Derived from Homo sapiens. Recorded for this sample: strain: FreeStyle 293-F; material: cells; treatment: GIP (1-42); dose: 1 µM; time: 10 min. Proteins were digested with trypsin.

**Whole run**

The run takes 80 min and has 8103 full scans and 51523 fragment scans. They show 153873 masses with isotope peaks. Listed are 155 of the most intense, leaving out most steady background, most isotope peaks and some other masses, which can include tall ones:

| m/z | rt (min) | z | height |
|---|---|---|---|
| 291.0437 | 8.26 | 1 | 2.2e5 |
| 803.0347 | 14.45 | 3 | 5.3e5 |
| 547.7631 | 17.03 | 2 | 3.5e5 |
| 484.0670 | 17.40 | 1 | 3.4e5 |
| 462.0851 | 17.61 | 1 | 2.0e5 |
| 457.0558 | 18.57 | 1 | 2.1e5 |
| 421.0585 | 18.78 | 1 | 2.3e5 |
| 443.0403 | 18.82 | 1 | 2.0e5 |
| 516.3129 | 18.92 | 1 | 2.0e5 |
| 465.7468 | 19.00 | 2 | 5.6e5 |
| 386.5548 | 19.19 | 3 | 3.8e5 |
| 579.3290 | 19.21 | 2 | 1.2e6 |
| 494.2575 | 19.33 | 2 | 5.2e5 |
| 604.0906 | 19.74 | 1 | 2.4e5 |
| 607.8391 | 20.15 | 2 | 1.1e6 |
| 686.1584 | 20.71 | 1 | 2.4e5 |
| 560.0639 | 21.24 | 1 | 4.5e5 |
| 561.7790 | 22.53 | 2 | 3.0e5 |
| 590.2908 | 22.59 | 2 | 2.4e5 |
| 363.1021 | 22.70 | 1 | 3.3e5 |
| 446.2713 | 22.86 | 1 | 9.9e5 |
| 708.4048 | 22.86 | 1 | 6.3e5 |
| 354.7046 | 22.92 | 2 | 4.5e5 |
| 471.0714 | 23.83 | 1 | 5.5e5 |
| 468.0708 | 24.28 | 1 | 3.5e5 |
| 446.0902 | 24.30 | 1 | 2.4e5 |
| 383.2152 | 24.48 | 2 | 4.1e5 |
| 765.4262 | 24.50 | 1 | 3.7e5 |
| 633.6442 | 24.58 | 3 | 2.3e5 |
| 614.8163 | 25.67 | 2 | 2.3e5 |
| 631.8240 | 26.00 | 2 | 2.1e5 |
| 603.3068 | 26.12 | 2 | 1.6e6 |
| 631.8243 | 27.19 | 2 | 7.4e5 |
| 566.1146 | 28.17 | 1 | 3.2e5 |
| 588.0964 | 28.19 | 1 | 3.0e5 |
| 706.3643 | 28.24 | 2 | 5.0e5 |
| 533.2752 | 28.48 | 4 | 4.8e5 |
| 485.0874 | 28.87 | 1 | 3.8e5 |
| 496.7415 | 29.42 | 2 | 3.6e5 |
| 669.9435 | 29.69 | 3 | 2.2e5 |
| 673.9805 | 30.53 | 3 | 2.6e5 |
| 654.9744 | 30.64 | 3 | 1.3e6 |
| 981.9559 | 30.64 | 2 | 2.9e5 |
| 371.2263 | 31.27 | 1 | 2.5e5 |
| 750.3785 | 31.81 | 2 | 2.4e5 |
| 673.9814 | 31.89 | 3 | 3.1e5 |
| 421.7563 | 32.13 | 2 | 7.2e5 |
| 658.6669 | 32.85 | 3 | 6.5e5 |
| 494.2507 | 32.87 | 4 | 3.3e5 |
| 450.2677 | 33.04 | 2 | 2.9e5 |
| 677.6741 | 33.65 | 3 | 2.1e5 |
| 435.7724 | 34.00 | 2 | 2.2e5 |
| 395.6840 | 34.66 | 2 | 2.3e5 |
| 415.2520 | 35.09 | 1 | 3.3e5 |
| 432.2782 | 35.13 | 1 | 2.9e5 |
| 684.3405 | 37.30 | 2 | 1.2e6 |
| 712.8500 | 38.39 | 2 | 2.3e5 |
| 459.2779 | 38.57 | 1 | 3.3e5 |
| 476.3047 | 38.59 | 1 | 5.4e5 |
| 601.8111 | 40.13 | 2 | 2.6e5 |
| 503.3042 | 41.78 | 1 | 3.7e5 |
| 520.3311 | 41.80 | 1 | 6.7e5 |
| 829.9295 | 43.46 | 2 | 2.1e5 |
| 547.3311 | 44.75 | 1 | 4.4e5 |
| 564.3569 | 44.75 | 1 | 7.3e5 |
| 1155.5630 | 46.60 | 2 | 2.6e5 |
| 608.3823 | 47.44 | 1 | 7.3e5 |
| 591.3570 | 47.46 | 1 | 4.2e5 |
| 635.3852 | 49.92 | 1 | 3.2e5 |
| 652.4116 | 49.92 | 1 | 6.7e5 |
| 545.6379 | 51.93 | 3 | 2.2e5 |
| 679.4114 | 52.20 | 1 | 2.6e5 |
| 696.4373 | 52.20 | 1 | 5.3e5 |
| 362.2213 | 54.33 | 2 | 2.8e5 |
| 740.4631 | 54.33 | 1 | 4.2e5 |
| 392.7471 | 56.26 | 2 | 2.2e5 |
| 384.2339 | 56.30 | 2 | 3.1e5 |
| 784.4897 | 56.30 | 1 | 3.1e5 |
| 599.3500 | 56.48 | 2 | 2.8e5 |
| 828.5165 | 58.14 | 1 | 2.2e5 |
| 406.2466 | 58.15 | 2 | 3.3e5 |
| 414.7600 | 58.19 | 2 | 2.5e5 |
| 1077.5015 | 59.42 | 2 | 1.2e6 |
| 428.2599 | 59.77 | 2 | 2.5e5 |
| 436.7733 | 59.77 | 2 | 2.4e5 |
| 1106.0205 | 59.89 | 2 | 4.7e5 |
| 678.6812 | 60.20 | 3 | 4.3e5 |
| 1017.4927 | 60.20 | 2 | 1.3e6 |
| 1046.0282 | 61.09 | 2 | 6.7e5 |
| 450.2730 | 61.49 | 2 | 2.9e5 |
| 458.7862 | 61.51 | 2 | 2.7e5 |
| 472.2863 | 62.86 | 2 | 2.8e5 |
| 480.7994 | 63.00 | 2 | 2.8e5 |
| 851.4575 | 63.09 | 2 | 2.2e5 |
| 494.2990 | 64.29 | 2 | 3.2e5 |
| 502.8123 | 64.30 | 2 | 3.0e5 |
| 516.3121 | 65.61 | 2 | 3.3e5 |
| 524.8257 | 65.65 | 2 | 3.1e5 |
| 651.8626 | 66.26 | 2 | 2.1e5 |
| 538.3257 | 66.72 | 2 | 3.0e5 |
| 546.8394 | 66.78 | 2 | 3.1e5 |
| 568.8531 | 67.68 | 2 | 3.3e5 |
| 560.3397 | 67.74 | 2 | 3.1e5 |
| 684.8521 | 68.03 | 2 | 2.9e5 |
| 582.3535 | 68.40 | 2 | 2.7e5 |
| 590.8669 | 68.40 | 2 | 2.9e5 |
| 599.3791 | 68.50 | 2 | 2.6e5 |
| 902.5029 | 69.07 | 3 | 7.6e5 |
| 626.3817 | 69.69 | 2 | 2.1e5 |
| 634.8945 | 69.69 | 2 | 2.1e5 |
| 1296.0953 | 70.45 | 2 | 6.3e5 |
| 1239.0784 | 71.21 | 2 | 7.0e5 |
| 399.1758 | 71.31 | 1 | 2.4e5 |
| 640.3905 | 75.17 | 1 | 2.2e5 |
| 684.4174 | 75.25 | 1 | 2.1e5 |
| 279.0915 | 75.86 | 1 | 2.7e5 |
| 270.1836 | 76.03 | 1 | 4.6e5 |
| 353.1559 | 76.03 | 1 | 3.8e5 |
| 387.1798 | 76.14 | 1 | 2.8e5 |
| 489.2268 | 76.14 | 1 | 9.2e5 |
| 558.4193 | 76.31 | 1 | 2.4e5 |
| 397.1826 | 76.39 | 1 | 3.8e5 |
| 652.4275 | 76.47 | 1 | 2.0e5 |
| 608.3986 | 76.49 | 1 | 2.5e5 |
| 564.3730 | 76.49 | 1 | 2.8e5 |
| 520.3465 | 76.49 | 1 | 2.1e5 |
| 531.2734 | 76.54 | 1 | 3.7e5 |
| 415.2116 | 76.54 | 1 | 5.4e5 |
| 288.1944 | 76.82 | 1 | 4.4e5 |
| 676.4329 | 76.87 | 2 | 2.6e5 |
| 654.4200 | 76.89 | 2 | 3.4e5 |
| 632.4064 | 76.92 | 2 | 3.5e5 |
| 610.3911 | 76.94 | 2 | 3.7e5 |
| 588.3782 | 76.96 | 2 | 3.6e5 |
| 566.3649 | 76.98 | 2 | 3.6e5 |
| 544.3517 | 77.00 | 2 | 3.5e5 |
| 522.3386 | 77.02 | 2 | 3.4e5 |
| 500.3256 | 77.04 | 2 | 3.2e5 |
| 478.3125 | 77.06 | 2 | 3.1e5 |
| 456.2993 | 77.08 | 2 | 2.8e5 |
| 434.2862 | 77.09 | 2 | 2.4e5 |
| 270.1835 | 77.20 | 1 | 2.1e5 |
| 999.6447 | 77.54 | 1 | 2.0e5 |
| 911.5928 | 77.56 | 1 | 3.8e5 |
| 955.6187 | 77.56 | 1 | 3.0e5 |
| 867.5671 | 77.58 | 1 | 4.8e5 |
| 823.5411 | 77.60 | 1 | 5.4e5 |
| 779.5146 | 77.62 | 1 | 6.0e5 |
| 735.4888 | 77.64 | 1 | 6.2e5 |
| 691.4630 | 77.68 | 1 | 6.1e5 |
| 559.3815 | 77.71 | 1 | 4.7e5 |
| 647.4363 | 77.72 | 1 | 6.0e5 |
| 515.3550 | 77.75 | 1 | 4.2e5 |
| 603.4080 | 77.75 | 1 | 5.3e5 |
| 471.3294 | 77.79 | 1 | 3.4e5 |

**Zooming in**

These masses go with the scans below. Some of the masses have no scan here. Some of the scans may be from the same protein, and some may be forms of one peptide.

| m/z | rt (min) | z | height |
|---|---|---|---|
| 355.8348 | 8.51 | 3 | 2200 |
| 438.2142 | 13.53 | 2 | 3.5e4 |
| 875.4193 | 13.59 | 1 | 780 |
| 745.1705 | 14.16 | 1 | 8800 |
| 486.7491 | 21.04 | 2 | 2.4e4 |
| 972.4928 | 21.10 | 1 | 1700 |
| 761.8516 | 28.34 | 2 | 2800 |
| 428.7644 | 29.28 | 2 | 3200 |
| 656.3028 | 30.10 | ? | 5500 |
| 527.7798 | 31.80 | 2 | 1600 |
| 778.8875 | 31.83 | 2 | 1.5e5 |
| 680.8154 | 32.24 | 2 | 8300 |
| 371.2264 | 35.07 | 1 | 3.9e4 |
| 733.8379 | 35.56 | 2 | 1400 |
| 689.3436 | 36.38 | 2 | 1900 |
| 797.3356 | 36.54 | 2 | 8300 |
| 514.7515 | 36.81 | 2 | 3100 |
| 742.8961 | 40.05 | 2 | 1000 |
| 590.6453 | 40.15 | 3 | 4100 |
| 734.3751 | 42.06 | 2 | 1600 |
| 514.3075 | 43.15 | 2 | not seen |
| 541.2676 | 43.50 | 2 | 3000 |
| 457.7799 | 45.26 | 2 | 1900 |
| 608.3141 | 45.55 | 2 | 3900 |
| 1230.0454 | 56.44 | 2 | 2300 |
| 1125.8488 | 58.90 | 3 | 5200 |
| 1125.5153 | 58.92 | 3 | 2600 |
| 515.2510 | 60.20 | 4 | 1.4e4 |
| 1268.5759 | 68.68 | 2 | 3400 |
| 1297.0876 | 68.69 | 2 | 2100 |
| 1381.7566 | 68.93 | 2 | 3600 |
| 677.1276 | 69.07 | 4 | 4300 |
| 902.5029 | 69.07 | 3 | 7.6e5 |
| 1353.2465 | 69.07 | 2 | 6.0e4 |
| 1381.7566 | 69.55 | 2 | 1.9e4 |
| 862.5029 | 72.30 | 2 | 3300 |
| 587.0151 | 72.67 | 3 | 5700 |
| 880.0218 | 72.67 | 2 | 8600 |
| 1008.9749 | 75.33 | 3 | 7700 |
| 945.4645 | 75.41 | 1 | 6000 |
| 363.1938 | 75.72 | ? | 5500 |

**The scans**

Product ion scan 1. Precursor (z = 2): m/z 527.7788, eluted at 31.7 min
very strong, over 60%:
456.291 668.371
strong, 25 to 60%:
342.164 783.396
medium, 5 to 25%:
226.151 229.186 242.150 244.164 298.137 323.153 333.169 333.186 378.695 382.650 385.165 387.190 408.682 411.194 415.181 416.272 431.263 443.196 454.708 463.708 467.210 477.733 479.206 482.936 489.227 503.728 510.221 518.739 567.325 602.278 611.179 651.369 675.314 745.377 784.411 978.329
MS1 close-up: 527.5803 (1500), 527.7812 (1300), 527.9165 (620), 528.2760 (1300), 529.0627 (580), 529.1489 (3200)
Candidates:
- [+57.0215]-TLDPDPAIR [tentative, 40%]
- none of these [tentative, 60%]
Protein: Exportin-2 (CSE1L, P55060), if the peptide is right
Fragment matches:
244.16 → a2+
387.19 → b3+
456.29 → y4+
668.37 → y6+
783.40 → y7+

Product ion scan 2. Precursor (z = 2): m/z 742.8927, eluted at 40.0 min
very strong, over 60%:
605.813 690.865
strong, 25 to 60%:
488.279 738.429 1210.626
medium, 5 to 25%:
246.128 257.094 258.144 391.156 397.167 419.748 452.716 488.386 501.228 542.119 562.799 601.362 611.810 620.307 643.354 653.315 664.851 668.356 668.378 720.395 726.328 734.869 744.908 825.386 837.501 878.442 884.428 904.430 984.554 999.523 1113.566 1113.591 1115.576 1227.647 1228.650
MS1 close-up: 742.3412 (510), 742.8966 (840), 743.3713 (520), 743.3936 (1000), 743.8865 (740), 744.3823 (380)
Candidates:
- [+57.0215]-VTNEFVHINNLK [good, 85%]
- none of these [speculative, 15%]
Protein: Serine/threonine-protein phosphatase 6 catalytic subunit (PPP6C, O00743)
Fragment matches:
258.14 → b2+
488.28 → y4+
501.23 → b4+
601.36 → y5+
605.81 → y10-NH3++
664.85 → y11++
738.43 → y6+
837.50 → y7+
884.43 → b7+
984.55 → y8+
1113.59 → y9+
1210.63 → y10-NH3+
1227.65 → y10+
1228.65 → y10+ isotope

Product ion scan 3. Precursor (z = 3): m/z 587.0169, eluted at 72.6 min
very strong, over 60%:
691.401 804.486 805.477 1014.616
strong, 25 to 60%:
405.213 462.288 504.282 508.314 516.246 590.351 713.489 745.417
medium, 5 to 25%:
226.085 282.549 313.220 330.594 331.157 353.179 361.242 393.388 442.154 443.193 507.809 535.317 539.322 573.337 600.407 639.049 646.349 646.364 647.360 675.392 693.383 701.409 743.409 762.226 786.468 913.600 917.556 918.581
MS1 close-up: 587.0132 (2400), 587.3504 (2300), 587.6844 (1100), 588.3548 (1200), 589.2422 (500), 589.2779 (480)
Candidates:
- GALQYLVPILTQTLTK [firm, 99%]
Protein: Importin subunit beta-1 (KPNB1, Q14974)
Fragment matches:
331.16 → int. TQT
353.18 → b4-NH3+
361.24 → y3+
405.21 → int. LQY
462.29 → y4+
507.81 → y9++
516.25 → b5-NH3+
590.35 → y5+
646.35 → b6+
691.40 → y6+
745.42 → b7+
786.47 → y7-H2O+
804.49 → y7+
917.56 → y8+
1014.62 → y9+

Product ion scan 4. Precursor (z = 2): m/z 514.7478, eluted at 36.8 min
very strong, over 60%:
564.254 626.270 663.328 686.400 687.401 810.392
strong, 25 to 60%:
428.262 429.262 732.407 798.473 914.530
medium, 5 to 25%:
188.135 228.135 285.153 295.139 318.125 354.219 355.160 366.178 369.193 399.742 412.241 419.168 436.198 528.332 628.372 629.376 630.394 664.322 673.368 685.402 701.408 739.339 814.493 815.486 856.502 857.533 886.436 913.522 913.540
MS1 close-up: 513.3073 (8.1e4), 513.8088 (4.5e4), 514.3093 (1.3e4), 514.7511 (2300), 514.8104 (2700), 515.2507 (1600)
Candidates: unknown

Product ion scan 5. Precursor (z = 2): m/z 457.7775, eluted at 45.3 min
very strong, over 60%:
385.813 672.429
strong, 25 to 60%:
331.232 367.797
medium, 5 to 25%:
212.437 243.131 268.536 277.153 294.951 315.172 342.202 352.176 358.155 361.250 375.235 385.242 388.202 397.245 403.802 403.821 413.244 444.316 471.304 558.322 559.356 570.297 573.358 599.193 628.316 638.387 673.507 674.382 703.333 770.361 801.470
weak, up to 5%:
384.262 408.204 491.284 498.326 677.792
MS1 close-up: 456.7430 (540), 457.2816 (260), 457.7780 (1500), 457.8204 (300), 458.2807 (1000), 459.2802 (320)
Candidates:
- LEVEIAIK [firm, 99%]
Protein: E3 ubiquitin-protein ligase TRIM21 (TRIM21, P19474) (or a close relative)
Fragment matches:
243.13 → b2+
331.23 → y3+
342.20 → b3+
444.32 → y4+
573.36 → y5+
672.43 → y6+
801.47 → y7+

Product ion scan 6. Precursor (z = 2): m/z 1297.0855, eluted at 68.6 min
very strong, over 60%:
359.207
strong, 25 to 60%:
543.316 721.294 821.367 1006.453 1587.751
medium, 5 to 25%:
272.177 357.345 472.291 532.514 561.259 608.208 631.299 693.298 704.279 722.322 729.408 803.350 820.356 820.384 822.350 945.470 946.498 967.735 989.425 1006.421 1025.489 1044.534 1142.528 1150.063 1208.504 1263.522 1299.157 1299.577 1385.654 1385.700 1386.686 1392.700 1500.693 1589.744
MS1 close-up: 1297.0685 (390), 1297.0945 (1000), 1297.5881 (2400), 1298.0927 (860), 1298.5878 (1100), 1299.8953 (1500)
Candidates:
- [+57.0215]-GAFC[+57.0215]DLVWSDPEDVDTWAISPR [fair, 65%]
- none of these [speculative, 35%]
Protein: Serine/threonine-protein phosphatase 6 catalytic subunit (PPP6C, O00743), if the peptide is right
Fragment matches:
272.18 → y2+
359.21 → y3+
472.29 → y4+
543.32 → y5+
608.21 → b5+
693.30 → a6+
721.29 → b6+
729.41 → y6+
820.36 → b7+
945.47 → y8+
1006.45 → b8+
1044.53 → y9+
1142.53 → y10-NH3+
1208.50 → b10+
1385.65 → y12+
1500.69 → y13+
1587.75 → y14+

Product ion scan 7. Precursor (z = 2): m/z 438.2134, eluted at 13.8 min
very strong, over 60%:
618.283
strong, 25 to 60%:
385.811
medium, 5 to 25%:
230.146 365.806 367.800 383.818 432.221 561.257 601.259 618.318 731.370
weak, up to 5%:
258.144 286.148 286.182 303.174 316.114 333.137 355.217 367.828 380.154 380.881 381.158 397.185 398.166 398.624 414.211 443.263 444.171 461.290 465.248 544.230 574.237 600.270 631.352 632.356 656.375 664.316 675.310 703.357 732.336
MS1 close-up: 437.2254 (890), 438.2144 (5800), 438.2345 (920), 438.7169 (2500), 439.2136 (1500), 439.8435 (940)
Candidates:
- [+57.0215]-SLGEEQR [good, 85%]
- none of these [speculative, 15%]
Protein: Gastric inhibitory polypeptide receptor (GIPR, P48546) (or a close relative)
Fragment matches:
230.15 → a2+
258.14 → b2+
286.15 → y2-NH3+
303.17 → y2+
316.11 → int. GEE
414.21 → y3-H2O+
432.22 → y3+
444.17 → int. GEEQ
544.23 → y4-NH3+
561.26 → y4+
600.27 → y5-H2O+
601.26 → y5-NH3+
618.28 → y5+
731.37 → y6+

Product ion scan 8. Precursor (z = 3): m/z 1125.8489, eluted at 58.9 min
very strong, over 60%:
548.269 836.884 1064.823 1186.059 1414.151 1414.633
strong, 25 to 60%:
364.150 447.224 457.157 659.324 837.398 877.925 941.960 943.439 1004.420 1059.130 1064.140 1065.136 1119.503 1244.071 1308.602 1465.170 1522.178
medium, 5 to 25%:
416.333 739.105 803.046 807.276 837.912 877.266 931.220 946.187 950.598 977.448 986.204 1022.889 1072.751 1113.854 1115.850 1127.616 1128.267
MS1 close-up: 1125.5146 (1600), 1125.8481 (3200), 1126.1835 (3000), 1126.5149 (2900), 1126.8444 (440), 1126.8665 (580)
Candidates:
- AIFDTPDEDPNYNPLPEERPGGFAWGEGQR with an M+1 precursor [speculative, 30%]
- AIFDTPDEDPNYN[+0.9840]PLPEERPGGFAWGEGQR [speculative, 20%]
- AIFDTPDEDPN[+0.9840]YNPLPEERPGGFAWGEGQR [speculative, 10%]
- none of these [tentative, 40%]
Protein: Derlin-2 (DERL2, Q9GZP9), if the peptide is right
Fragment matches, assuming the first:
364.15 → int. FDT
447.22 → b4+
457.16 → int. PDED
548.27 → b5+
659.32 → y12++
836.88 → y15++
941.96 → y17++
1004.42 → b9+
1064.14 → y28+++
1119.50 → parent-H2O+++
1186.06 → y21++
1414.15 → y25++
1522.18 → y27++

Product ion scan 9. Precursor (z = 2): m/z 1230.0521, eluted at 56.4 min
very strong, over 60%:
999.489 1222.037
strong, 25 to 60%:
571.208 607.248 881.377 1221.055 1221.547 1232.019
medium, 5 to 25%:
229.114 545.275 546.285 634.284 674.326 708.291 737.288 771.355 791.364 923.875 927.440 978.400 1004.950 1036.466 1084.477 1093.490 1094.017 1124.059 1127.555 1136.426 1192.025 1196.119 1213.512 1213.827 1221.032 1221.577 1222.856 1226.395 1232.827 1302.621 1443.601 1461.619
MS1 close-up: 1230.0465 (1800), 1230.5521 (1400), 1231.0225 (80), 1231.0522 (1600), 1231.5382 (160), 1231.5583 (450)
Candidates:
- QFDGSAFGANYSSQPLDESWPR [good, 90%]
Protein: CREB-regulated transcription coactivator 3 (CRTC3, Q6UUV7)
Fragment matches:
545.28 → y4+
674.33 → y5+
771.36 → y6-H2O+
881.38 → b9+
927.44 → y16++
978.40 → b10-NH3+
999.49 → y8+
1127.56 → y9+
1221.03 → parent-H2O++
1221.55 → parent-NH3++
1443.60 → b14-NH3+

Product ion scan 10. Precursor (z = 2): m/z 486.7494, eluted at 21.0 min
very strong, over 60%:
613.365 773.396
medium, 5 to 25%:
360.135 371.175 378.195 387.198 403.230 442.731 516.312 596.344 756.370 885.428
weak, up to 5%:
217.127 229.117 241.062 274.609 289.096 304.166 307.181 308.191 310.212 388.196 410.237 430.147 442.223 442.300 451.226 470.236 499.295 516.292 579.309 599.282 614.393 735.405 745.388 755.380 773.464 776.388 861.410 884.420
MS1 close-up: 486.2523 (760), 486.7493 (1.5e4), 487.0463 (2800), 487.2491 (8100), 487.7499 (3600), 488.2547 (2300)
Candidates:
- AQC[+57.0215]PIVER [firm, 99%]
Protein: Small ribosomal subunit protein uS7 (RPS5, P46782)
Fragment matches:
229.12 → int. VE
289.10 → int. QC[+57.0215]
304.17 → y2+
307.18 → y5++
310.21 → int. PIV
360.14 → b3+
371.18 → int. C[+57.0215]PI
378.20 → y6-H2O++
387.20 → y6++
403.23 → y3+
442.22 → y7-H2O++
451.23 → y7++
499.30 → y4-NH3+
516.31 → y4+
596.34 → y5-NH3+
613.37 → y5+
755.38 → y6-H2O+
756.37 → y6-NH3+
773.40 → y6+
884.42 → y7-NH3+

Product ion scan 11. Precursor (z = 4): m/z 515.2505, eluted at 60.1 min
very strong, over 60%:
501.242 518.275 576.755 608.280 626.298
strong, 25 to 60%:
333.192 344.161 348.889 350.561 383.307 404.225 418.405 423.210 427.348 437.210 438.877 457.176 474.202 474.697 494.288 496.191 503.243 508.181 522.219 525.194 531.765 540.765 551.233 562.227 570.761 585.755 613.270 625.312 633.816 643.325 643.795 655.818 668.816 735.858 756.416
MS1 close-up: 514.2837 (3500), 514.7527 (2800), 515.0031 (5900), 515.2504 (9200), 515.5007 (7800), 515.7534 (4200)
Candidates: unassigned

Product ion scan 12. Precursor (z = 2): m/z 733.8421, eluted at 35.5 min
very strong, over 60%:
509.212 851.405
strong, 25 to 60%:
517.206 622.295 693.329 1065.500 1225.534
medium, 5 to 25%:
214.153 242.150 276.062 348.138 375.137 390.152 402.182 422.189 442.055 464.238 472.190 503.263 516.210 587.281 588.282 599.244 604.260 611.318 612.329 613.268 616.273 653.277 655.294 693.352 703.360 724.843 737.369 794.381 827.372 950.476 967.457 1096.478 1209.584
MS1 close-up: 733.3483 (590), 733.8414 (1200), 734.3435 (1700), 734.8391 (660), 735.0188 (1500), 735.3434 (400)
Candidates:
- [+57.0215]-ALC[+57.0215]DVGTAISC[+57.0215]SR [fair, 70%]
- none of these [speculative, 30%]
Protein: Vitamin K epoxide reductase complex subunit 1 (VKORC1, Q9BQB6), if the peptide is right
Fragment matches:
214.15 → a2+
242.15 → b2+
276.06 → int. C[+57.0215]D
402.18 → b3+
422.19 → y3+
509.21 → y4+
517.21 → b4+
588.28 → a5+
604.26 → y11-H2O++
613.27 → y11++
616.27 → b5+
622.30 → y5+
655.29 → b6-H2O+
693.33 → y6+
724.84 → parent-H2O++
794.38 → y7+
827.37 → b8-H2O+
851.41 → y8+
950.48 → y9+
1065.50 → y10+
1225.53 → y11+

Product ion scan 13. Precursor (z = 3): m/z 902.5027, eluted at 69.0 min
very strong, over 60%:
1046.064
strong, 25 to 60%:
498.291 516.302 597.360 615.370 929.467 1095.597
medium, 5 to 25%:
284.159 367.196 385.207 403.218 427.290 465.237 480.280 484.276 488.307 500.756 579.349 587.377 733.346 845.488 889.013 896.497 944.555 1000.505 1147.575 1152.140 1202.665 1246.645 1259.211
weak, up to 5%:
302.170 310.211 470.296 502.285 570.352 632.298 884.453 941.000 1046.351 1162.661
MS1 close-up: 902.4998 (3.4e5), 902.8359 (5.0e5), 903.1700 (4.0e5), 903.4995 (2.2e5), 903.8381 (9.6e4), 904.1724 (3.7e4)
Candidates:
- STLTLVPLLGVHEVVFAPVTEEQAR [firm, 99%]
Protein: Gastric inhibitory polypeptide receptor (GIPR, P48546)
Fragment matches:
284.16 → b3-H2O+
302.17 → b3+
310.21 → int. LVP
385.21 → b4-H2O+
403.22 → b4+
427.29 → int. LTLV
465.24 → y8++
488.31 → a5+
498.29 → b5-H2O+
500.76 → y9++
516.30 → b5+
587.38 → a6+
597.36 → b6-H2O+
615.37 → b6+
632.30 → y5+
733.35 → y6+
884.45 → y16++
889.01 → b17++
896.50 → parent-H2O+++
929.47 → y8+
941.00 → y17++
1000.51 → y9+
1046.06 → y19++
1095.60 → y20++
1147.58 → y10+
1152.14 → y21++
1202.67 → y22++
1246.65 → y11+
1259.21 → y23++

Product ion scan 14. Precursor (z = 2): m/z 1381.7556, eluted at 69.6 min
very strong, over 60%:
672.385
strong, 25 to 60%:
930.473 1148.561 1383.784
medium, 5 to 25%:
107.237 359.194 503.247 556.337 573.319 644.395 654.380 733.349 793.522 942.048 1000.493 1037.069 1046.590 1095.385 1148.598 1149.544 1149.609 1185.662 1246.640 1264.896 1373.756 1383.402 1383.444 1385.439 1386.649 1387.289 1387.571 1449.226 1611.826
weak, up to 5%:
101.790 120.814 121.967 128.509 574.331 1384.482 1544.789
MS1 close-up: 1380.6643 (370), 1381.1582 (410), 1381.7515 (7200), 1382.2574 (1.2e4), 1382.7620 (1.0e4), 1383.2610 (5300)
Candidates:
- [+57.0215]-STLTLVPLLGVHEVVFAPVTEEQAR [tentative, 40%]
- none of these [tentative, 60%]
Protein: Gastric inhibitory polypeptide receptor (GIPR, P48546), if the peptide is right
Fragment matches:
359.19 → b3+
573.32 → b5+
644.40 → a6+
654.38 → b6-H2O+
672.39 → b6+
733.35 → y6+
1000.49 → y9+
1037.07 → y19-H2O++
1246.64 → y11+
1611.83 → y14+

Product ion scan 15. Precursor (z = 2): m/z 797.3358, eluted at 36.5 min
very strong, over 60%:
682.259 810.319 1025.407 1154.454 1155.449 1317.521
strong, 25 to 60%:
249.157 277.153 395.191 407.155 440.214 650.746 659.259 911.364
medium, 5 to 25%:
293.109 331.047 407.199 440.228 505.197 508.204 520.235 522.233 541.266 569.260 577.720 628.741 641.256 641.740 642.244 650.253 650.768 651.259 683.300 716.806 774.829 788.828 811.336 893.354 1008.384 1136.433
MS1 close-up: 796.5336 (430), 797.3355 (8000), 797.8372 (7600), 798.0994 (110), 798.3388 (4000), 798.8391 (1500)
Candidates:
- YLYENTQC[+57.0215]W[+31.9898]ER [good, 85%]
- none of these [speculative, 15%]
Protein: Gastric inhibitory polypeptide receptor (GIPR, P48546)
Fragment matches:
249.16 → a2+
277.15 → b2+
407.16 → int. YEN
440.21 → b3+
505.20 → y3-NH3+
508.20 → int. YENT
520.24 → int. LYEN
522.23 → y3+
541.27 → a4+
569.26 → b4+
577.72 → y8++
650.25 → y9-H2O++
650.75 → y9-NH3++
659.26 → y9++
682.26 → y4+
683.30 → b5+
788.83 → parent-NH3++
810.32 → y5+
893.35 → y6-H2O+
911.36 → y6+
1008.38 → y7-NH3+
1025.41 → y7+
1136.43 → y8-H2O+
1154.45 → y8+
1155.45 → y8+ isotope
1317.52 → y9+

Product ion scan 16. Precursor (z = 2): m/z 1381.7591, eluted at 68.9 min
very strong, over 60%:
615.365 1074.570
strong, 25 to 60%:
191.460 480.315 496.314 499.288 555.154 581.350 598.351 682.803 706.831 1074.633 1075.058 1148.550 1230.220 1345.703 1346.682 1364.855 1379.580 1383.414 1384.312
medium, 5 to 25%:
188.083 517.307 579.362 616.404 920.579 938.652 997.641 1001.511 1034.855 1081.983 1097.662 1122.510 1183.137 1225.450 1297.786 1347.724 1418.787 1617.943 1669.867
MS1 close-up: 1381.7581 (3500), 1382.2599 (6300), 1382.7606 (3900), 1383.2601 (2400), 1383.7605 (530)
Candidates: not identified

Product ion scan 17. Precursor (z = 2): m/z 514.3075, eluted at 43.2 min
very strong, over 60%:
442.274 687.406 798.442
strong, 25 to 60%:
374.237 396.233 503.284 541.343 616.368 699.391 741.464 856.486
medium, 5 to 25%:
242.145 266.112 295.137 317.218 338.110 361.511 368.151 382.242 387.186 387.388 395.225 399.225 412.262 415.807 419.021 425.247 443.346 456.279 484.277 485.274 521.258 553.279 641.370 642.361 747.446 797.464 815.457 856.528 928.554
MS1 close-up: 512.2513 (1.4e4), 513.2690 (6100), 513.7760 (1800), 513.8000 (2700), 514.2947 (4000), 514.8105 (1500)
Candidates:
- VLQARRER [firm, 98%]
Protein: Protein ZNRD2 (ZNRD2, O60232)
Fragment matches:
395.23 → b4-NH3+
399.23 → y6-H2O++
412.26 → b4+
616.37 → y4+
687.41 → y5+
797.46 → y6-H2O+
798.44 → y6-NH3+
815.46 → y6+
928.55 → y7+

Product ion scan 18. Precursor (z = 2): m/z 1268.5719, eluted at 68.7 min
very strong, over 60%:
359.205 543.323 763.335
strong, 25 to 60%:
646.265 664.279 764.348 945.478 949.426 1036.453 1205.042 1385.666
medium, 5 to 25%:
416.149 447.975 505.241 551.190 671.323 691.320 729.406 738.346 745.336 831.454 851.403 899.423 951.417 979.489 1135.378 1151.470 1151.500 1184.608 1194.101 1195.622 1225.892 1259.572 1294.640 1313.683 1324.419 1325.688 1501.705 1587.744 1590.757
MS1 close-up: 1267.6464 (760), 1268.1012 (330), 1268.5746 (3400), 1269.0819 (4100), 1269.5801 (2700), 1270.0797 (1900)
Candidates:
- GAFC[+57.0215]DLVWSDPEDVDTWAISPR [good, 90%]
Protein: Serine/threonine-protein phosphatase 6 catalytic subunit (PPP6C, O00743)
Fragment matches:
359.21 → y3+
543.32 → y5+
551.19 → b5+
646.27 → b6-H2O+
664.28 → b6+
729.41 → y6+
745.34 → b7-H2O+
763.34 → b7+
945.48 → y8+
949.43 → b8+
1036.45 → b9+
1151.47 → b10+
1259.57 → parent-H2O++
1385.67 → y12+
1587.74 → y14+

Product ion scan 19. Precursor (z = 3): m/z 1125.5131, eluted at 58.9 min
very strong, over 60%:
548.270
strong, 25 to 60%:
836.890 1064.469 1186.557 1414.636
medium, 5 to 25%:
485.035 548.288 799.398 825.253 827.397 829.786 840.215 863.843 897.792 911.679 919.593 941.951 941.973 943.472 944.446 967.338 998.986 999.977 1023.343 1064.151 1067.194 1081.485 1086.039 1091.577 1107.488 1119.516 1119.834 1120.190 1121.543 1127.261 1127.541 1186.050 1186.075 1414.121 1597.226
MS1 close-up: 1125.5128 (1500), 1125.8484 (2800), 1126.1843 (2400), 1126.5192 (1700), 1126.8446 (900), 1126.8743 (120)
Candidates:
- AIFDTPDEDPNYNPLPEERPGGFAWGEGQR [tentative, 60%]
- none of these [tentative, 40%]
Protein: Derlin-2 (DERL2, Q9GZP9), if the peptide is right
Fragment matches:
548.27 → b5+
836.89 → y15++
941.97 → y17++
998.99 → y18++
1107.49 → b19++
1119.52 → parent-H2O+++
1119.83 → parent-NH3+++
1186.08 → y21++
1414.12 → y25++

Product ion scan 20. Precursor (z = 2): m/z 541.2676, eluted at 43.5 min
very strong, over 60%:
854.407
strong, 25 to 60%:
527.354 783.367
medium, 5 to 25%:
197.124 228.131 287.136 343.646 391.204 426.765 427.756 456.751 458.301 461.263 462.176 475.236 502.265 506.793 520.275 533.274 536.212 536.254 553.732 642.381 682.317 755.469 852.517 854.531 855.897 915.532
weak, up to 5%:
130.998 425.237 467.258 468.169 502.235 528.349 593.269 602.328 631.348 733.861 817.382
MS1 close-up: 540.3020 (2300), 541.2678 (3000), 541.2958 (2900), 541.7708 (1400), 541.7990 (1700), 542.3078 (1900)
Candidates: not identified

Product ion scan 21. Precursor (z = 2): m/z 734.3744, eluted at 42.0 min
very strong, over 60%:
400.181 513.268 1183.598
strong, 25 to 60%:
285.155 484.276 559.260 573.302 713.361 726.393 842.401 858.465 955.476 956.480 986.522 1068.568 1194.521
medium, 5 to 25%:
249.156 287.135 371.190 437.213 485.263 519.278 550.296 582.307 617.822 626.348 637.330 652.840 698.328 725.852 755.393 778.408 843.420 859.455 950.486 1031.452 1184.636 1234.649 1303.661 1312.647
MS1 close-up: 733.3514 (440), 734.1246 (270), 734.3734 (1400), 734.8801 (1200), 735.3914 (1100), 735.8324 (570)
Candidates:
- [+57.0215]-VQDLIEGHLTASQ [fair, 70%]
- none of these [speculative, 30%]
Protein: Gem-associated protein 6 (GEMIN6, Q8WXD5), if the peptide is right
Fragment matches:
285.16 → b2+
287.14 → y3-H2O+
400.18 → b3+
437.21 → int. IEGH
513.27 → b4+
519.28 → y5+
573.30 → b10-H2O++
582.31 → b10++
617.82 → b11++
626.35 → b5+
713.36 → y7+
725.85 → parent-NH3++
755.39 → b6+
842.40 → y8+
955.48 → y9+
956.48 → y9+ isotope
1068.57 → y10+
1183.60 → y11+
1234.65 → b11+
1303.66 → b12-H2O+

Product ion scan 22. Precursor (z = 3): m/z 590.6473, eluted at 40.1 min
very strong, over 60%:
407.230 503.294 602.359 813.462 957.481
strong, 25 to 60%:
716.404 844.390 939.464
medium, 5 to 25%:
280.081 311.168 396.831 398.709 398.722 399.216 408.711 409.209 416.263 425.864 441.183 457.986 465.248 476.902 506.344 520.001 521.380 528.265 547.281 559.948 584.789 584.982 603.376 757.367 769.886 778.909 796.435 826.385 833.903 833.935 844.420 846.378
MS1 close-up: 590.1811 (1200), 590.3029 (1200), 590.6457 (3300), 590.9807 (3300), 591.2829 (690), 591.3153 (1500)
Candidates:
- LTQYHGGSLPNVSQLR [good, 90%]
Protein: CREB-regulated transcription coactivator 3 (CRTC3, Q6UUV7)
Fragment matches:
398.72 → y7-NH3++
407.23 → y7++
416.26 → y3+
503.29 → y4+
584.79 → b11++
584.98 → parent-NH3+++
602.36 → y5+
716.40 → y6+
757.37 → b7+
769.89 → y14-NH3++
796.44 → y7-NH3+
813.46 → y7+
826.39 → b8-H2O+
844.39 → b8+
939.46 → b9-H2O+
957.48 → b9+

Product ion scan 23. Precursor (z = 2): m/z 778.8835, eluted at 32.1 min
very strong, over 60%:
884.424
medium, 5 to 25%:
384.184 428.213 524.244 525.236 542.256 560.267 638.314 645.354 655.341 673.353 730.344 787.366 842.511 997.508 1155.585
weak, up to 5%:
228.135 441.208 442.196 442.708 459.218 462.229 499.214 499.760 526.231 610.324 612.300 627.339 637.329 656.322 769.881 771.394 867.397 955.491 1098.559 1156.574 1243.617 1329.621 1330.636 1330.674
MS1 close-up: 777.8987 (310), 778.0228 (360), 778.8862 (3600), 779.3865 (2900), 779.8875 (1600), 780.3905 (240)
Candidates:
- [+57.0215]-GLSSGTLPGPGNEASR [fair, 65%]
- none of these [speculative, 35%]
Protein: Gastric inhibitory polypeptide receptor (GIPR, P48546), if the peptide is right
Fragment matches:
228.14 → b2+
384.18 → b4-H2O+
441.21 → b5-H2O+
442.71 → y9++
459.22 → b5+
462.23 → y4+
542.26 → b6-H2O+
560.27 → b6+
645.35 → a7+
655.34 → b7-H2O+
656.32 → y14-H2O++
673.35 → b7+
730.34 → y7+
769.88 → parent-H2O++
787.37 → y8+
867.40 → y9-NH3+
884.42 → y9+
997.51 → y10+
1098.56 → y11+
1155.59 → y12+
1329.62 → y14+

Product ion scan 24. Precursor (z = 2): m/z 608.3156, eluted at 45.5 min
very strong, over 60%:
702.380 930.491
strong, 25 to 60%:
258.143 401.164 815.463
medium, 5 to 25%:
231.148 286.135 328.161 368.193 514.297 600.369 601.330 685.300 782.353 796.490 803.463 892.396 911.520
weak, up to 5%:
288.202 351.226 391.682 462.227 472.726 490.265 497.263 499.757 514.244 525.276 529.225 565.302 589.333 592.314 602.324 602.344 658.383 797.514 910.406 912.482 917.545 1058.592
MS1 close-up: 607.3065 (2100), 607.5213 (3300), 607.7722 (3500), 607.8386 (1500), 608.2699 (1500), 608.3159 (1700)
Candidates:
- [+57.0215]-DLDITSPELR [fair, 65%]
- D[+57.0215]LDITSPELR [speculative, 5%]
- none of these [speculative, 30%]
The doubt is over which residue is modified.
Protein: E3 ubiquitin-protein ligase TRIM21 (TRIM21, P19474), if the peptide is right
Fragment matches, assuming the first:
258.14 → a2+
286.14 → b2+
288.20 → y2+
401.16 → b3+
497.26 → y4-NH3+
514.24 → b4+
514.30 → y4+
601.33 → y5+
702.38 → y6+
815.46 → y7+
910.41 → b8-H2O+
912.48 → y8-H2O+
930.49 → y8+

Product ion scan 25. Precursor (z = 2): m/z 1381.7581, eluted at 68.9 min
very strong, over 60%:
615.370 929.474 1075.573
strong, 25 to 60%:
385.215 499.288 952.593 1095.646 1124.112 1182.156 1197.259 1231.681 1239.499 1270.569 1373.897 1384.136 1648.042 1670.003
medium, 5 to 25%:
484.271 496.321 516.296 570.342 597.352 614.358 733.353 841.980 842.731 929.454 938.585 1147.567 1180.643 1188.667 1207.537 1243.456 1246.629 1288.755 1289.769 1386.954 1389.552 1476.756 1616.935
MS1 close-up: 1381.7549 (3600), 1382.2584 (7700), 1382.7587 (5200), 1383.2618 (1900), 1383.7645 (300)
Candidates:
- STLTLVPLLGVH[+57.0215]EVVFAPVTEEQAR [tentative, 40%]
- none of these [tentative, 60%]
Protein: Gastric inhibitory polypeptide receptor (GIPR, P48546), if the peptide is right
Fragment matches:
385.22 → b4-H2O+
516.30 → b5+
597.35 → b6-H2O+
615.37 → b6+
733.35 → y6+
929.47 → y8+
938.59 → b9+
1124.11 → y20++
1147.57 → y10+
1180.64 → y21++
1246.63 → y11+
1288.76 → b12+
1289.77 → b12+ isotope

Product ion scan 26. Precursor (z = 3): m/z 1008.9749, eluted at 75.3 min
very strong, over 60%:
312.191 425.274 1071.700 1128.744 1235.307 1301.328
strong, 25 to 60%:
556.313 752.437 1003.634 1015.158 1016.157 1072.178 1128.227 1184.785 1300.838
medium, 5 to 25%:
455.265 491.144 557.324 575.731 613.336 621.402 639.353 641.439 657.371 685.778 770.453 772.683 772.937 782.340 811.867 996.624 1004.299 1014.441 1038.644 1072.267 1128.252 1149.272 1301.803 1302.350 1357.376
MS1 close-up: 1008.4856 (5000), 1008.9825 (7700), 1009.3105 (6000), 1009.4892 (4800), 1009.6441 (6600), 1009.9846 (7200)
Candidates:
- TPILMTILINFLIFIRILGILLSKLR [good, 90%]
Protein: Gastric inhibitory polypeptide receptor (GIPR, P48546)
Fragment matches:
312.19 → b3+
425.27 → b4+
556.31 → b5+
639.35 → b6-H2O+
641.44 → y11++
657.37 → b6+
752.44 → b7-H2O+
770.45 → b7+
996.62 → b9+
1015.16 → y17++
1071.70 → y18++
1128.25 → y19++
1184.79 → y20++
1235.31 → y21++
1300.84 → y22++
1301.33 → y22++ isotope
1357.38 → y23++

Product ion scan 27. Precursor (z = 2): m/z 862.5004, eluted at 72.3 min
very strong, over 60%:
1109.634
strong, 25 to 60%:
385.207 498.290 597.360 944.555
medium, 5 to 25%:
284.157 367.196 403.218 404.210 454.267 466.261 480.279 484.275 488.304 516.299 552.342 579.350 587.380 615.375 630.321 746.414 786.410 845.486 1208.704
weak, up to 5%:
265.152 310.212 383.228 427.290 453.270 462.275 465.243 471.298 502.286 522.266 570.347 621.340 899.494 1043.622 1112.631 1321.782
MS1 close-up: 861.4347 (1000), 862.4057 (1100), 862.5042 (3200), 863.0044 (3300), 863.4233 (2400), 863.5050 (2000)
Relative to scan 13, the neutral mass is about 981.50 Da lighter. The peaks in common include scan 13's b4+, b5+ and b6+. Shifted by that mass: that scan's y11+ to 265.15 (y2+ here).
Candidates:
- STLTLVPLLGVHEVVF [good, 90%]
Protein: Gastric inhibitory polypeptide receptor (GIPR, P48546)
Fragment matches:
265.15 → y2+
284.16 → b3-H2O+
310.21 → int. LVP
385.21 → b4-H2O+
403.22 → b4+
427.29 → int. LTLV
465.24 → int. VHEV
488.30 → a5+
498.29 → b5-H2O+
516.30 → b5+
597.36 → b6-H2O+
615.38 → b6+
630.32 → y5+
786.41 → y7+
899.49 → y8+
1109.63 → y10+
1208.70 → y11+
1321.78 → y12+

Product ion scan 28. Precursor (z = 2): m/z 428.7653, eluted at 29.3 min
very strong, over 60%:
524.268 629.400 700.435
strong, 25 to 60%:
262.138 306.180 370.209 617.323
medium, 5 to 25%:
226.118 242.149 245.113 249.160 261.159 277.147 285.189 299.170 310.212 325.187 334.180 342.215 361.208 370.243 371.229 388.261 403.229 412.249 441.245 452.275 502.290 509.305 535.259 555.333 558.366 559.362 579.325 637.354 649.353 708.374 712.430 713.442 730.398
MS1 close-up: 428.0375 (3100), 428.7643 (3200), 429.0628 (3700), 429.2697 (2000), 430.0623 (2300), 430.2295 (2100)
Candidates:
- [+57.0215]-VAAGLQIK [good, 90%]
Protein: Importin subunit beta-1 (KPNB1, Q14974)
Fragment matches:
242.15 → int. AGL
299.17 → b3+
370.21 → int. AGLQ
370.24 → y3-H2O+
371.23 → y3-NH3+
388.26 → y3+
558.37 → y5+
579.33 → b6-H2O+
629.40 → y6+
700.44 → y7+

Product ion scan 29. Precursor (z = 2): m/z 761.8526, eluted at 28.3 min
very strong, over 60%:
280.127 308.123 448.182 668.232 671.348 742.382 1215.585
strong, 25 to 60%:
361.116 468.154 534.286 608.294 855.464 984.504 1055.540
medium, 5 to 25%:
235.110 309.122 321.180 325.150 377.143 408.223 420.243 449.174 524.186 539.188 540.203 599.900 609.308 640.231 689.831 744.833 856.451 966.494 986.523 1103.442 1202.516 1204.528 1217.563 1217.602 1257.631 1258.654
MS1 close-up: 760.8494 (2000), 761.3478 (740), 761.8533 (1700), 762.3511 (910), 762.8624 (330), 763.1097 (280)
Candidates:
- [+57.0215]-SYC[+57.0215]AEIAHNVSSK [good, 85%]
- none of these [speculative, 15%]
Protein: Large ribosomal subunit protein eL32 (RPL32, P62910)
Fragment matches:
280.13 → a2+
308.12 → b2+
321.18 → y3+
361.12 → int. C[+57.0215]AE
420.24 → y4+
468.15 → b3+
534.29 → y5+
539.19 → b4+
608.29 → y11++
668.23 → b5+
671.35 → y6+
689.83 → y12++
742.38 → y7+
855.46 → y8+
966.49 → y9-H2O+
984.50 → y9+
1055.54 → y10+
1103.44 → b9+
1202.52 → b10+
1215.59 → y11+

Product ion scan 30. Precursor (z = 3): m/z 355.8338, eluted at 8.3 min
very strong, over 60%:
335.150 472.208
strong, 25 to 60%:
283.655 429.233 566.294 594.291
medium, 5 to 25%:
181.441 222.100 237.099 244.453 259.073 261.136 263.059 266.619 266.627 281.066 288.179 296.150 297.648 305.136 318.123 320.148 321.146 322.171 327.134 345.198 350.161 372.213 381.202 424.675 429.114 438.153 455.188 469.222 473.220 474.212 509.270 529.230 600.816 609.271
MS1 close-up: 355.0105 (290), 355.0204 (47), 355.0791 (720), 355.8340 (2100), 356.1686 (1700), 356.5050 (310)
Candidates: unknown

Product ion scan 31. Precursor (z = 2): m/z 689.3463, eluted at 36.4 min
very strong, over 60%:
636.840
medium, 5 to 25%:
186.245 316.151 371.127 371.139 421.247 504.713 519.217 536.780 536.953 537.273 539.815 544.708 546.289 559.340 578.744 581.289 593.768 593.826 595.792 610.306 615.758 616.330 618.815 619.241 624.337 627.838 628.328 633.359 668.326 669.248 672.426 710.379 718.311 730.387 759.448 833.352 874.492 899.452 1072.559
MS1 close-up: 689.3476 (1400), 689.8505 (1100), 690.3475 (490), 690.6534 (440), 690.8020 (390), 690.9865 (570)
Candidates:
- [+57.0215]-SLDMDSIIAEVK [speculative, 20%]
- SLDM[+57.0215]DSIIAEVK [speculative, 20%]
- none of these [tentative, 60%]
The doubt is over which residue is modified.
Protein: Keratin, type II cytoskeletal 8 (KRT8, P05787) (or a close relative), if the peptide is right
Fragment matches, assuming the first:
559.34 → y5+
619.24 → b5+
672.43 → y6+
759.45 → y7+
874.49 → y8+

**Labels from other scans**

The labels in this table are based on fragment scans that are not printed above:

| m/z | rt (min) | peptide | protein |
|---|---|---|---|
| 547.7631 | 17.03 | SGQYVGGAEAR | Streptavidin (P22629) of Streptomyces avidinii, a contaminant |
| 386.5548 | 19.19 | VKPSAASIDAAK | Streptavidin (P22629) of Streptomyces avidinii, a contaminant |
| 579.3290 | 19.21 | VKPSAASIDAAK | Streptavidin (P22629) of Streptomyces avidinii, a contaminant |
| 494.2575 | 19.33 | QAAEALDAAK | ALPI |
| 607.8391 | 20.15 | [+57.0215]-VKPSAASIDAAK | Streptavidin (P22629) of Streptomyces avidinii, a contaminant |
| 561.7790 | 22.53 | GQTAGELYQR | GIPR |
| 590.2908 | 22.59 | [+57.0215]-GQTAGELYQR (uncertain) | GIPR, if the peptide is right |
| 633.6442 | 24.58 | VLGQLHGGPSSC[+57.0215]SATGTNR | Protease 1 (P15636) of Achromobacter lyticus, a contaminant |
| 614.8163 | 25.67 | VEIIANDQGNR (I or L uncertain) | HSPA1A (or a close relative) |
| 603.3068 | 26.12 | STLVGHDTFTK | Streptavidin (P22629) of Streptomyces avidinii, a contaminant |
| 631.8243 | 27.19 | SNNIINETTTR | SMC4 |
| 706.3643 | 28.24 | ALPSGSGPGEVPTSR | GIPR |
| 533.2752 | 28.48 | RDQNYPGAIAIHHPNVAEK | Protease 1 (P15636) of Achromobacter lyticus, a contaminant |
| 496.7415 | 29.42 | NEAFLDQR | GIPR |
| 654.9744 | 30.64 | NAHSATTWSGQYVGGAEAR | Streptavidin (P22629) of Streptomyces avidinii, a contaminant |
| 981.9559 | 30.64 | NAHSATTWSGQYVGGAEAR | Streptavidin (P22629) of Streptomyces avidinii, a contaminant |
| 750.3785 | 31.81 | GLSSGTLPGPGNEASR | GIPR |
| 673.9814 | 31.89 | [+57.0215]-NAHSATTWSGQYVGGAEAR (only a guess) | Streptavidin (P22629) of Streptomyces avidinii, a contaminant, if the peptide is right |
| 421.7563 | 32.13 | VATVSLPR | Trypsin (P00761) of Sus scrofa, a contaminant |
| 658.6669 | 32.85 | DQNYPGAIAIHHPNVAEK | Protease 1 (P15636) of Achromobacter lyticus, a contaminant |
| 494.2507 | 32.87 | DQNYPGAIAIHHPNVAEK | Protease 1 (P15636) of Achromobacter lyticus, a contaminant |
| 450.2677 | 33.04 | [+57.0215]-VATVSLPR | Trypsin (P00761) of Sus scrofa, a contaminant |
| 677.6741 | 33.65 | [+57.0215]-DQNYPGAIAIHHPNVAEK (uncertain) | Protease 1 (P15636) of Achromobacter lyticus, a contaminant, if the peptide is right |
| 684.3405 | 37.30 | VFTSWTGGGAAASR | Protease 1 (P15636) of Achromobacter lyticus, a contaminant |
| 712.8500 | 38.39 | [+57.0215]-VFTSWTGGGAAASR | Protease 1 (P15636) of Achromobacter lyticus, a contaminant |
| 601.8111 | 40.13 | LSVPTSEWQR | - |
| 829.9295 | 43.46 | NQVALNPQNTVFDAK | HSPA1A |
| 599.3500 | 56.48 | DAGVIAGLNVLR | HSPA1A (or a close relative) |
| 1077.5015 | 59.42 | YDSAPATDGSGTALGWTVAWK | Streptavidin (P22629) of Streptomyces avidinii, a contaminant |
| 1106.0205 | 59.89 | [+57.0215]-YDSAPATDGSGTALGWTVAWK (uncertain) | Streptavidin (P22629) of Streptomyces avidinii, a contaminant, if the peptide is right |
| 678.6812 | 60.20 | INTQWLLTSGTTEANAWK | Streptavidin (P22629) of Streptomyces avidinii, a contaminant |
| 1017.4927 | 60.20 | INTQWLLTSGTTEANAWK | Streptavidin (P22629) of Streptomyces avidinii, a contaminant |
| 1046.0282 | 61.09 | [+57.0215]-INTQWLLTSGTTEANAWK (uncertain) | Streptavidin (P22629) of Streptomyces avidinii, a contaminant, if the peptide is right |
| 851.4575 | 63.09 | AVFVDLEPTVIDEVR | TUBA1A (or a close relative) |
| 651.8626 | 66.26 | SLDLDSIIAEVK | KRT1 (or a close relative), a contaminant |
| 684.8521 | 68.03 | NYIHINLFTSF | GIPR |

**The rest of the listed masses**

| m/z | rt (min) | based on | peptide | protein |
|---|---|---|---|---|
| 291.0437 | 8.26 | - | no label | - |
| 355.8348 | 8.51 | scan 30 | no label | - |
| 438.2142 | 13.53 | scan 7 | [+57.0215]-SLGEEQR | GIPR (or a close relative) |
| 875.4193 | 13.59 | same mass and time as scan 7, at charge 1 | [+57.0215]-SLGEEQR | GIPR (or a close relative) |
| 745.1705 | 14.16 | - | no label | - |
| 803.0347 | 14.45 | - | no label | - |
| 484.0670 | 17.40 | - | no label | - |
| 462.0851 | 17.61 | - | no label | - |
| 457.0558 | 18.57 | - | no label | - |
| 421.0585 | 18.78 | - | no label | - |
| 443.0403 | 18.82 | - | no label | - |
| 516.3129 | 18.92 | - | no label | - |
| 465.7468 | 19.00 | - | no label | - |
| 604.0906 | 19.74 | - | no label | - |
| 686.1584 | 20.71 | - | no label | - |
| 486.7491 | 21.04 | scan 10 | AQC[+57.0215]PIVER | RPS5 |
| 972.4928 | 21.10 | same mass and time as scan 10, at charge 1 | AQC[+57.0215]PIVER | RPS5 |
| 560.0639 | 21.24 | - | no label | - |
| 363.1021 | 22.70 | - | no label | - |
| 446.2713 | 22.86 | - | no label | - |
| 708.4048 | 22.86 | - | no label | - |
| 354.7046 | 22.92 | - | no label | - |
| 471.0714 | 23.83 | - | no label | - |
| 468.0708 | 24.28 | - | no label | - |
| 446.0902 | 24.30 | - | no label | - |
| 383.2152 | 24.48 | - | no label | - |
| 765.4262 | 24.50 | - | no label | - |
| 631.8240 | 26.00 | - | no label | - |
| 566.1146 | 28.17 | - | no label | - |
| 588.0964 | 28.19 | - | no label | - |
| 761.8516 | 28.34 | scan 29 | [+57.0215]-SYC[+57.0215]AEIAHNVSSK | RPL32 |
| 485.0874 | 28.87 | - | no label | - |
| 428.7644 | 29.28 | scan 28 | [+57.0215]-VAAGLQIK | KPNB1 |
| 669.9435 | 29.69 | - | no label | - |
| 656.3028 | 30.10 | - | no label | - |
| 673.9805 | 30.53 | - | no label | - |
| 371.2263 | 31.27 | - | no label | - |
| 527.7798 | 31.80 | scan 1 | [+57.0215]-TLDPDPAIR (only a guess) | CSE1L, if the peptide is right |
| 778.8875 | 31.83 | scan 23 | [+57.0215]-GLSSGTLPGPGNEASR (uncertain) | GIPR, if the peptide is right |
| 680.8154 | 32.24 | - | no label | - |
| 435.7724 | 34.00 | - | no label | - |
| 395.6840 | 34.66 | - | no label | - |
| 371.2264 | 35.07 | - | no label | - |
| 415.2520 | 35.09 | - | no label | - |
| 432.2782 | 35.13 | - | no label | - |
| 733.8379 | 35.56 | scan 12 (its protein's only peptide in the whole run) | [+57.0215]-ALC[+57.0215]DVGTAISC[+57.0215]SR (uncertain) | VKORC1, if the peptide is right (rests on one peptide) |
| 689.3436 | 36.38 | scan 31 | [+57.0215]-SLDMDSIIAEVK (only a guess) | KRT8 (or a close relative), if the peptide is right |
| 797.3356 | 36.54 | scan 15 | YLYENTQC[+57.0215]W[+31.9898]ER | GIPR |
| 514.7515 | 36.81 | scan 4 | no label | - |
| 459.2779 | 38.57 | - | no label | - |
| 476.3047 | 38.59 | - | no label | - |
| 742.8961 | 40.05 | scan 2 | [+57.0215]-VTNEFVHINNLK | PPP6C |
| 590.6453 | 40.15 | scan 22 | LTQYHGGSLPNVSQLR | CRTC3 |
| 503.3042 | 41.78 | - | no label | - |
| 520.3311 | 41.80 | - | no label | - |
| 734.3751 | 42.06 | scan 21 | [+57.0215]-VQDLIEGHLTASQ (uncertain) | GEMIN6, if the peptide is right |
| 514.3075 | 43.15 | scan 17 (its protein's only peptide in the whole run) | VLQARRER | ZNRD2 (rests on one peptide) |
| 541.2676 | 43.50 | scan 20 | no label | - |
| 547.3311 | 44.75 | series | likely an ethoxylated polymer, in a series with steps of C2H4O | - |
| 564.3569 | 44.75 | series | likely an ethoxylated polymer, in a series with steps of C2H4O | - |
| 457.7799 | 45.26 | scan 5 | LEVEIAIK | TRIM21 (or a close relative) |
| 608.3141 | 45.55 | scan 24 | [+57.0215]-DLDITSPELR (uncertain) | TRIM21, if the peptide is right |
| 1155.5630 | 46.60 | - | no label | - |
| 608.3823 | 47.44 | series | likely an ethoxylated polymer, in a series with steps of C2H4O | - |
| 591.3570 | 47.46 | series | likely an ethoxylated polymer, in a series with steps of C2H4O | - |
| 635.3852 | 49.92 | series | likely an ethoxylated polymer, in a series with steps of C2H4O | - |
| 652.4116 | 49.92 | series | likely an ethoxylated polymer, in a series with steps of C2H4O | - |
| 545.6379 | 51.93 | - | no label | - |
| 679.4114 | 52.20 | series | likely an ethoxylated polymer, in a series with steps of C2H4O | - |
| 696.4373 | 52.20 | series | likely an ethoxylated polymer, in a series with steps of C2H4O | - |
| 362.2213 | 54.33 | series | likely an ethoxylated polymer, in a series with steps of C2H4O | - |
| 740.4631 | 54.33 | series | likely an ethoxylated polymer, in a series with steps of C2H4O | - |
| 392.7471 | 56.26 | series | likely an ethoxylated polymer, in a series with steps of C2H4O | - |
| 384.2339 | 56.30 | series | likely an ethoxylated polymer, in a series with steps of C2H4O | - |
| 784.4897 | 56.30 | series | likely an ethoxylated polymer, in a series with steps of C2H4O | - |
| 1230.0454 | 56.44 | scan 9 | QFDGSAFGANYSSQPLDESWPR | CRTC3 |
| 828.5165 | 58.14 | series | likely an ethoxylated polymer, in a series with steps of C2H4O | - |
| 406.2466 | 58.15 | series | likely an ethoxylated polymer, in a series with steps of C2H4O | - |
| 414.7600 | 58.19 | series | likely an ethoxylated polymer, in a series with steps of C2H4O | - |
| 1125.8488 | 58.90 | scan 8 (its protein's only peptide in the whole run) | AIFDTPDEDPNYNPLPEERPGGFAWGEGQR with an M+1 precursor (only a guess) | DERL2, if the peptide is right (rests on one peptide) |
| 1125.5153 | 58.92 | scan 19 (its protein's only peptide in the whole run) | AIFDTPDEDPNYNPLPEERPGGFAWGEGQR (uncertain) | DERL2, if the peptide is right (rests on one peptide) |
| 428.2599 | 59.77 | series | likely an ethoxylated polymer, in a series with steps of C2H4O | - |
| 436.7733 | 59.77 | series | likely an ethoxylated polymer, in a series with steps of C2H4O | - |
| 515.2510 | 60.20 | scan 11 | no label | - |
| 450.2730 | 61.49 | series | likely an ethoxylated polymer, in a series with steps of C2H4O | - |
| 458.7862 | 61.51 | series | likely an ethoxylated polymer, in a series with steps of C2H4O | - |
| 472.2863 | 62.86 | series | likely an ethoxylated polymer, in a series with steps of C2H4O | - |
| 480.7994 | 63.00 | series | likely an ethoxylated polymer, in a series with steps of C2H4O | - |
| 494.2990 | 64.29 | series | likely an ethoxylated polymer, in a series with steps of C2H4O | - |
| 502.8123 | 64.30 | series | likely an ethoxylated polymer, in a series with steps of C2H4O | - |
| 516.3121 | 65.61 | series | likely an ethoxylated polymer, in a series with steps of C2H4O | - |
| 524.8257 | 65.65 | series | likely an ethoxylated polymer, in a series with steps of C2H4O | - |
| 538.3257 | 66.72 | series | likely an ethoxylated polymer, in a series with steps of C2H4O | - |
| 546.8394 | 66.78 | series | likely an ethoxylated polymer, in a series with steps of C2H4O | - |
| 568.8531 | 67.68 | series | likely an ethoxylated polymer, in a series with steps of C2H4O | - |
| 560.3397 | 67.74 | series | likely an ethoxylated polymer, in a series with steps of C2H4O | - |
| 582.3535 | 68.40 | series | likely an ethoxylated polymer, in a series with steps of C2H4O | - |
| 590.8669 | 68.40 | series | likely an ethoxylated polymer, in a series with steps of C2H4O | - |
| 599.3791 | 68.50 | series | likely an ethoxylated polymer, in a series with steps of C2H4O | - |
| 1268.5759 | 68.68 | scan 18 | GAFC[+57.0215]DLVWSDPEDVDTWAISPR | PPP6C |
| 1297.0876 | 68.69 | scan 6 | [+57.0215]-GAFC[+57.0215]DLVWSDPEDVDTWAISPR (uncertain) | PPP6C, if the peptide is right |
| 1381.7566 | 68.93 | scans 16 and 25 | STLTLVPLLGVH[+57.0215]EVVFAPVTEEQAR (only a guess) | GIPR, if the peptide is right |
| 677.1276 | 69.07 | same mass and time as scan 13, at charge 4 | STLTLVPLLGVHEVVFAPVTEEQAR | GIPR |
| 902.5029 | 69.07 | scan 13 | STLTLVPLLGVHEVVFAPVTEEQAR | GIPR |
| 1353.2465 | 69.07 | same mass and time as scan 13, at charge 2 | STLTLVPLLGVHEVVFAPVTEEQAR | GIPR |
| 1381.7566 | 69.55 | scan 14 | [+57.0215]-STLTLVPLLGVHEVVFAPVTEEQAR (only a guess) | GIPR, if the peptide is right |
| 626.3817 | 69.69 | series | likely an ethoxylated polymer, in a series with steps of C2H4O | - |
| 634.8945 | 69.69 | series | likely an ethoxylated polymer, in a series with steps of C2H4O | - |
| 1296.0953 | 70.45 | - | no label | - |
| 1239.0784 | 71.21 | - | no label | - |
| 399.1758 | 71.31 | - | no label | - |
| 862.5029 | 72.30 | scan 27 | STLTLVPLLGVHEVVF | GIPR |
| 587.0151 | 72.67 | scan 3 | GALQYLVPILTQTLTK | KPNB1 |
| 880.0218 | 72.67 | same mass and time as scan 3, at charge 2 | GALQYLVPILTQTLTK | KPNB1 |
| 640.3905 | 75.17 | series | likely an ethoxylated polymer, in a series with steps of C2H4O | - |
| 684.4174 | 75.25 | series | likely an ethoxylated polymer, in a series with steps of C2H4O | - |
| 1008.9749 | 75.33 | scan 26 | TPILMTILINFLIFIRILGILLSKLR | GIPR |
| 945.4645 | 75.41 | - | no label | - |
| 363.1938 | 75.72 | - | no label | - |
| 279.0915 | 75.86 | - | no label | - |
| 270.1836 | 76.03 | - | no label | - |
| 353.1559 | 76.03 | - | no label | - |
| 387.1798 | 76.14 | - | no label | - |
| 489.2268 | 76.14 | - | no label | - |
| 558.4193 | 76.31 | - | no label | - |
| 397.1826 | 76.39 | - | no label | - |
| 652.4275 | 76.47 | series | likely an ethoxylated polymer, in a series with steps of C2H4O | - |
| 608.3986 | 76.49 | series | likely an ethoxylated polymer, in a series with steps of C2H4O | - |
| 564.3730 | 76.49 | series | likely an ethoxylated polymer, in a series with steps of C2H4O | - |
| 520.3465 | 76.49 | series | likely an ethoxylated polymer, in a series with steps of C2H4O | - |
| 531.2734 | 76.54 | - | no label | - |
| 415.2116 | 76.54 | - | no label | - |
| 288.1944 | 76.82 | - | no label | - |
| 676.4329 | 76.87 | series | likely an ethoxylated polymer, in a series with steps of C2H4O | - |
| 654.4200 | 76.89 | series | likely an ethoxylated polymer, in a series with steps of C2H4O | - |
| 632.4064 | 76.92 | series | likely an ethoxylated polymer, in a series with steps of C2H4O | - |
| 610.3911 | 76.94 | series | likely an ethoxylated polymer, in a series with steps of C2H4O | - |
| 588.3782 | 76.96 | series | likely an ethoxylated polymer, in a series with steps of C2H4O | - |
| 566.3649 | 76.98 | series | likely an ethoxylated polymer, in a series with steps of C2H4O | - |
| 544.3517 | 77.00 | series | likely an ethoxylated polymer, in a series with steps of C2H4O | - |
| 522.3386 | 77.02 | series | likely an ethoxylated polymer, in a series with steps of C2H4O | - |
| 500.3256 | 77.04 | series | likely an ethoxylated polymer, in a series with steps of C2H4O | - |
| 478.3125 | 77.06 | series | likely an ethoxylated polymer, in a series with steps of C2H4O | - |
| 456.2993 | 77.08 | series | likely an ethoxylated polymer, in a series with steps of C2H4O | - |
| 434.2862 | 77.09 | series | likely an ethoxylated polymer, in a series with steps of C2H4O | - |
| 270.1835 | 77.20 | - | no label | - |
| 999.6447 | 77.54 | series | likely an ethoxylated polymer, in a series with steps of C2H4O | - |
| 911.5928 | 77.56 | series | likely an ethoxylated polymer, in a series with steps of C2H4O | - |
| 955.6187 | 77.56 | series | likely an ethoxylated polymer, in a series with steps of C2H4O | - |
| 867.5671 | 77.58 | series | likely an ethoxylated polymer, in a series with steps of C2H4O | - |
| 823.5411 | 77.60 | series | likely an ethoxylated polymer, in a series with steps of C2H4O | - |
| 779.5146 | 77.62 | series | likely an ethoxylated polymer, in a series with steps of C2H4O | - |
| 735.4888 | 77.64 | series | likely an ethoxylated polymer, in a series with steps of C2H4O | - |
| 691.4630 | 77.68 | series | likely an ethoxylated polymer, in a series with steps of C2H4O | - |
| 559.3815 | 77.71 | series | likely an ethoxylated polymer, in a series with steps of C2H4O | - |
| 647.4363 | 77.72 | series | likely an ethoxylated polymer, in a series with steps of C2H4O | - |
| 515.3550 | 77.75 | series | likely an ethoxylated polymer, in a series with steps of C2H4O | - |
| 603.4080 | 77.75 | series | likely an ethoxylated polymer, in a series with steps of C2H4O | - |
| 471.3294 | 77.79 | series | likely an ethoxylated polymer, in a series with steps of C2H4O | - |

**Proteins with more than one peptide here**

- Scans 2 and 18: 2 peptides of Serine/threonine-protein phosphatase 6 catalytic subunit (PPP6C, O00743). These scans cover residues 189-210 and 220-231 of its 305 residues. Scan 6 may belong here too.
- Scans 3 and 28: 2 peptides of Importin subunit beta-1 (KPNB1, Q14974). These scans cover residues 55-62 and 317-332 of its 876 residues.
- Scans 7, 13, 15, 26 and 27: 5 peptides of Gastric inhibitory polypeptide receptor (GIPR, P48546). These scans cover residues 279-289, 301-326, 342-366 and 415-421 of its 466 residues. 1 of the peptides could also come from a close relative. Scans 14, 23 and 25 may belong here too.
- Scans 9 and 22: 2 peptides of CREB-regulated transcription coactivator 3 (CRTC3, Q6UUV7). These scans cover residues 55-70 and 117-138 of its 619 residues.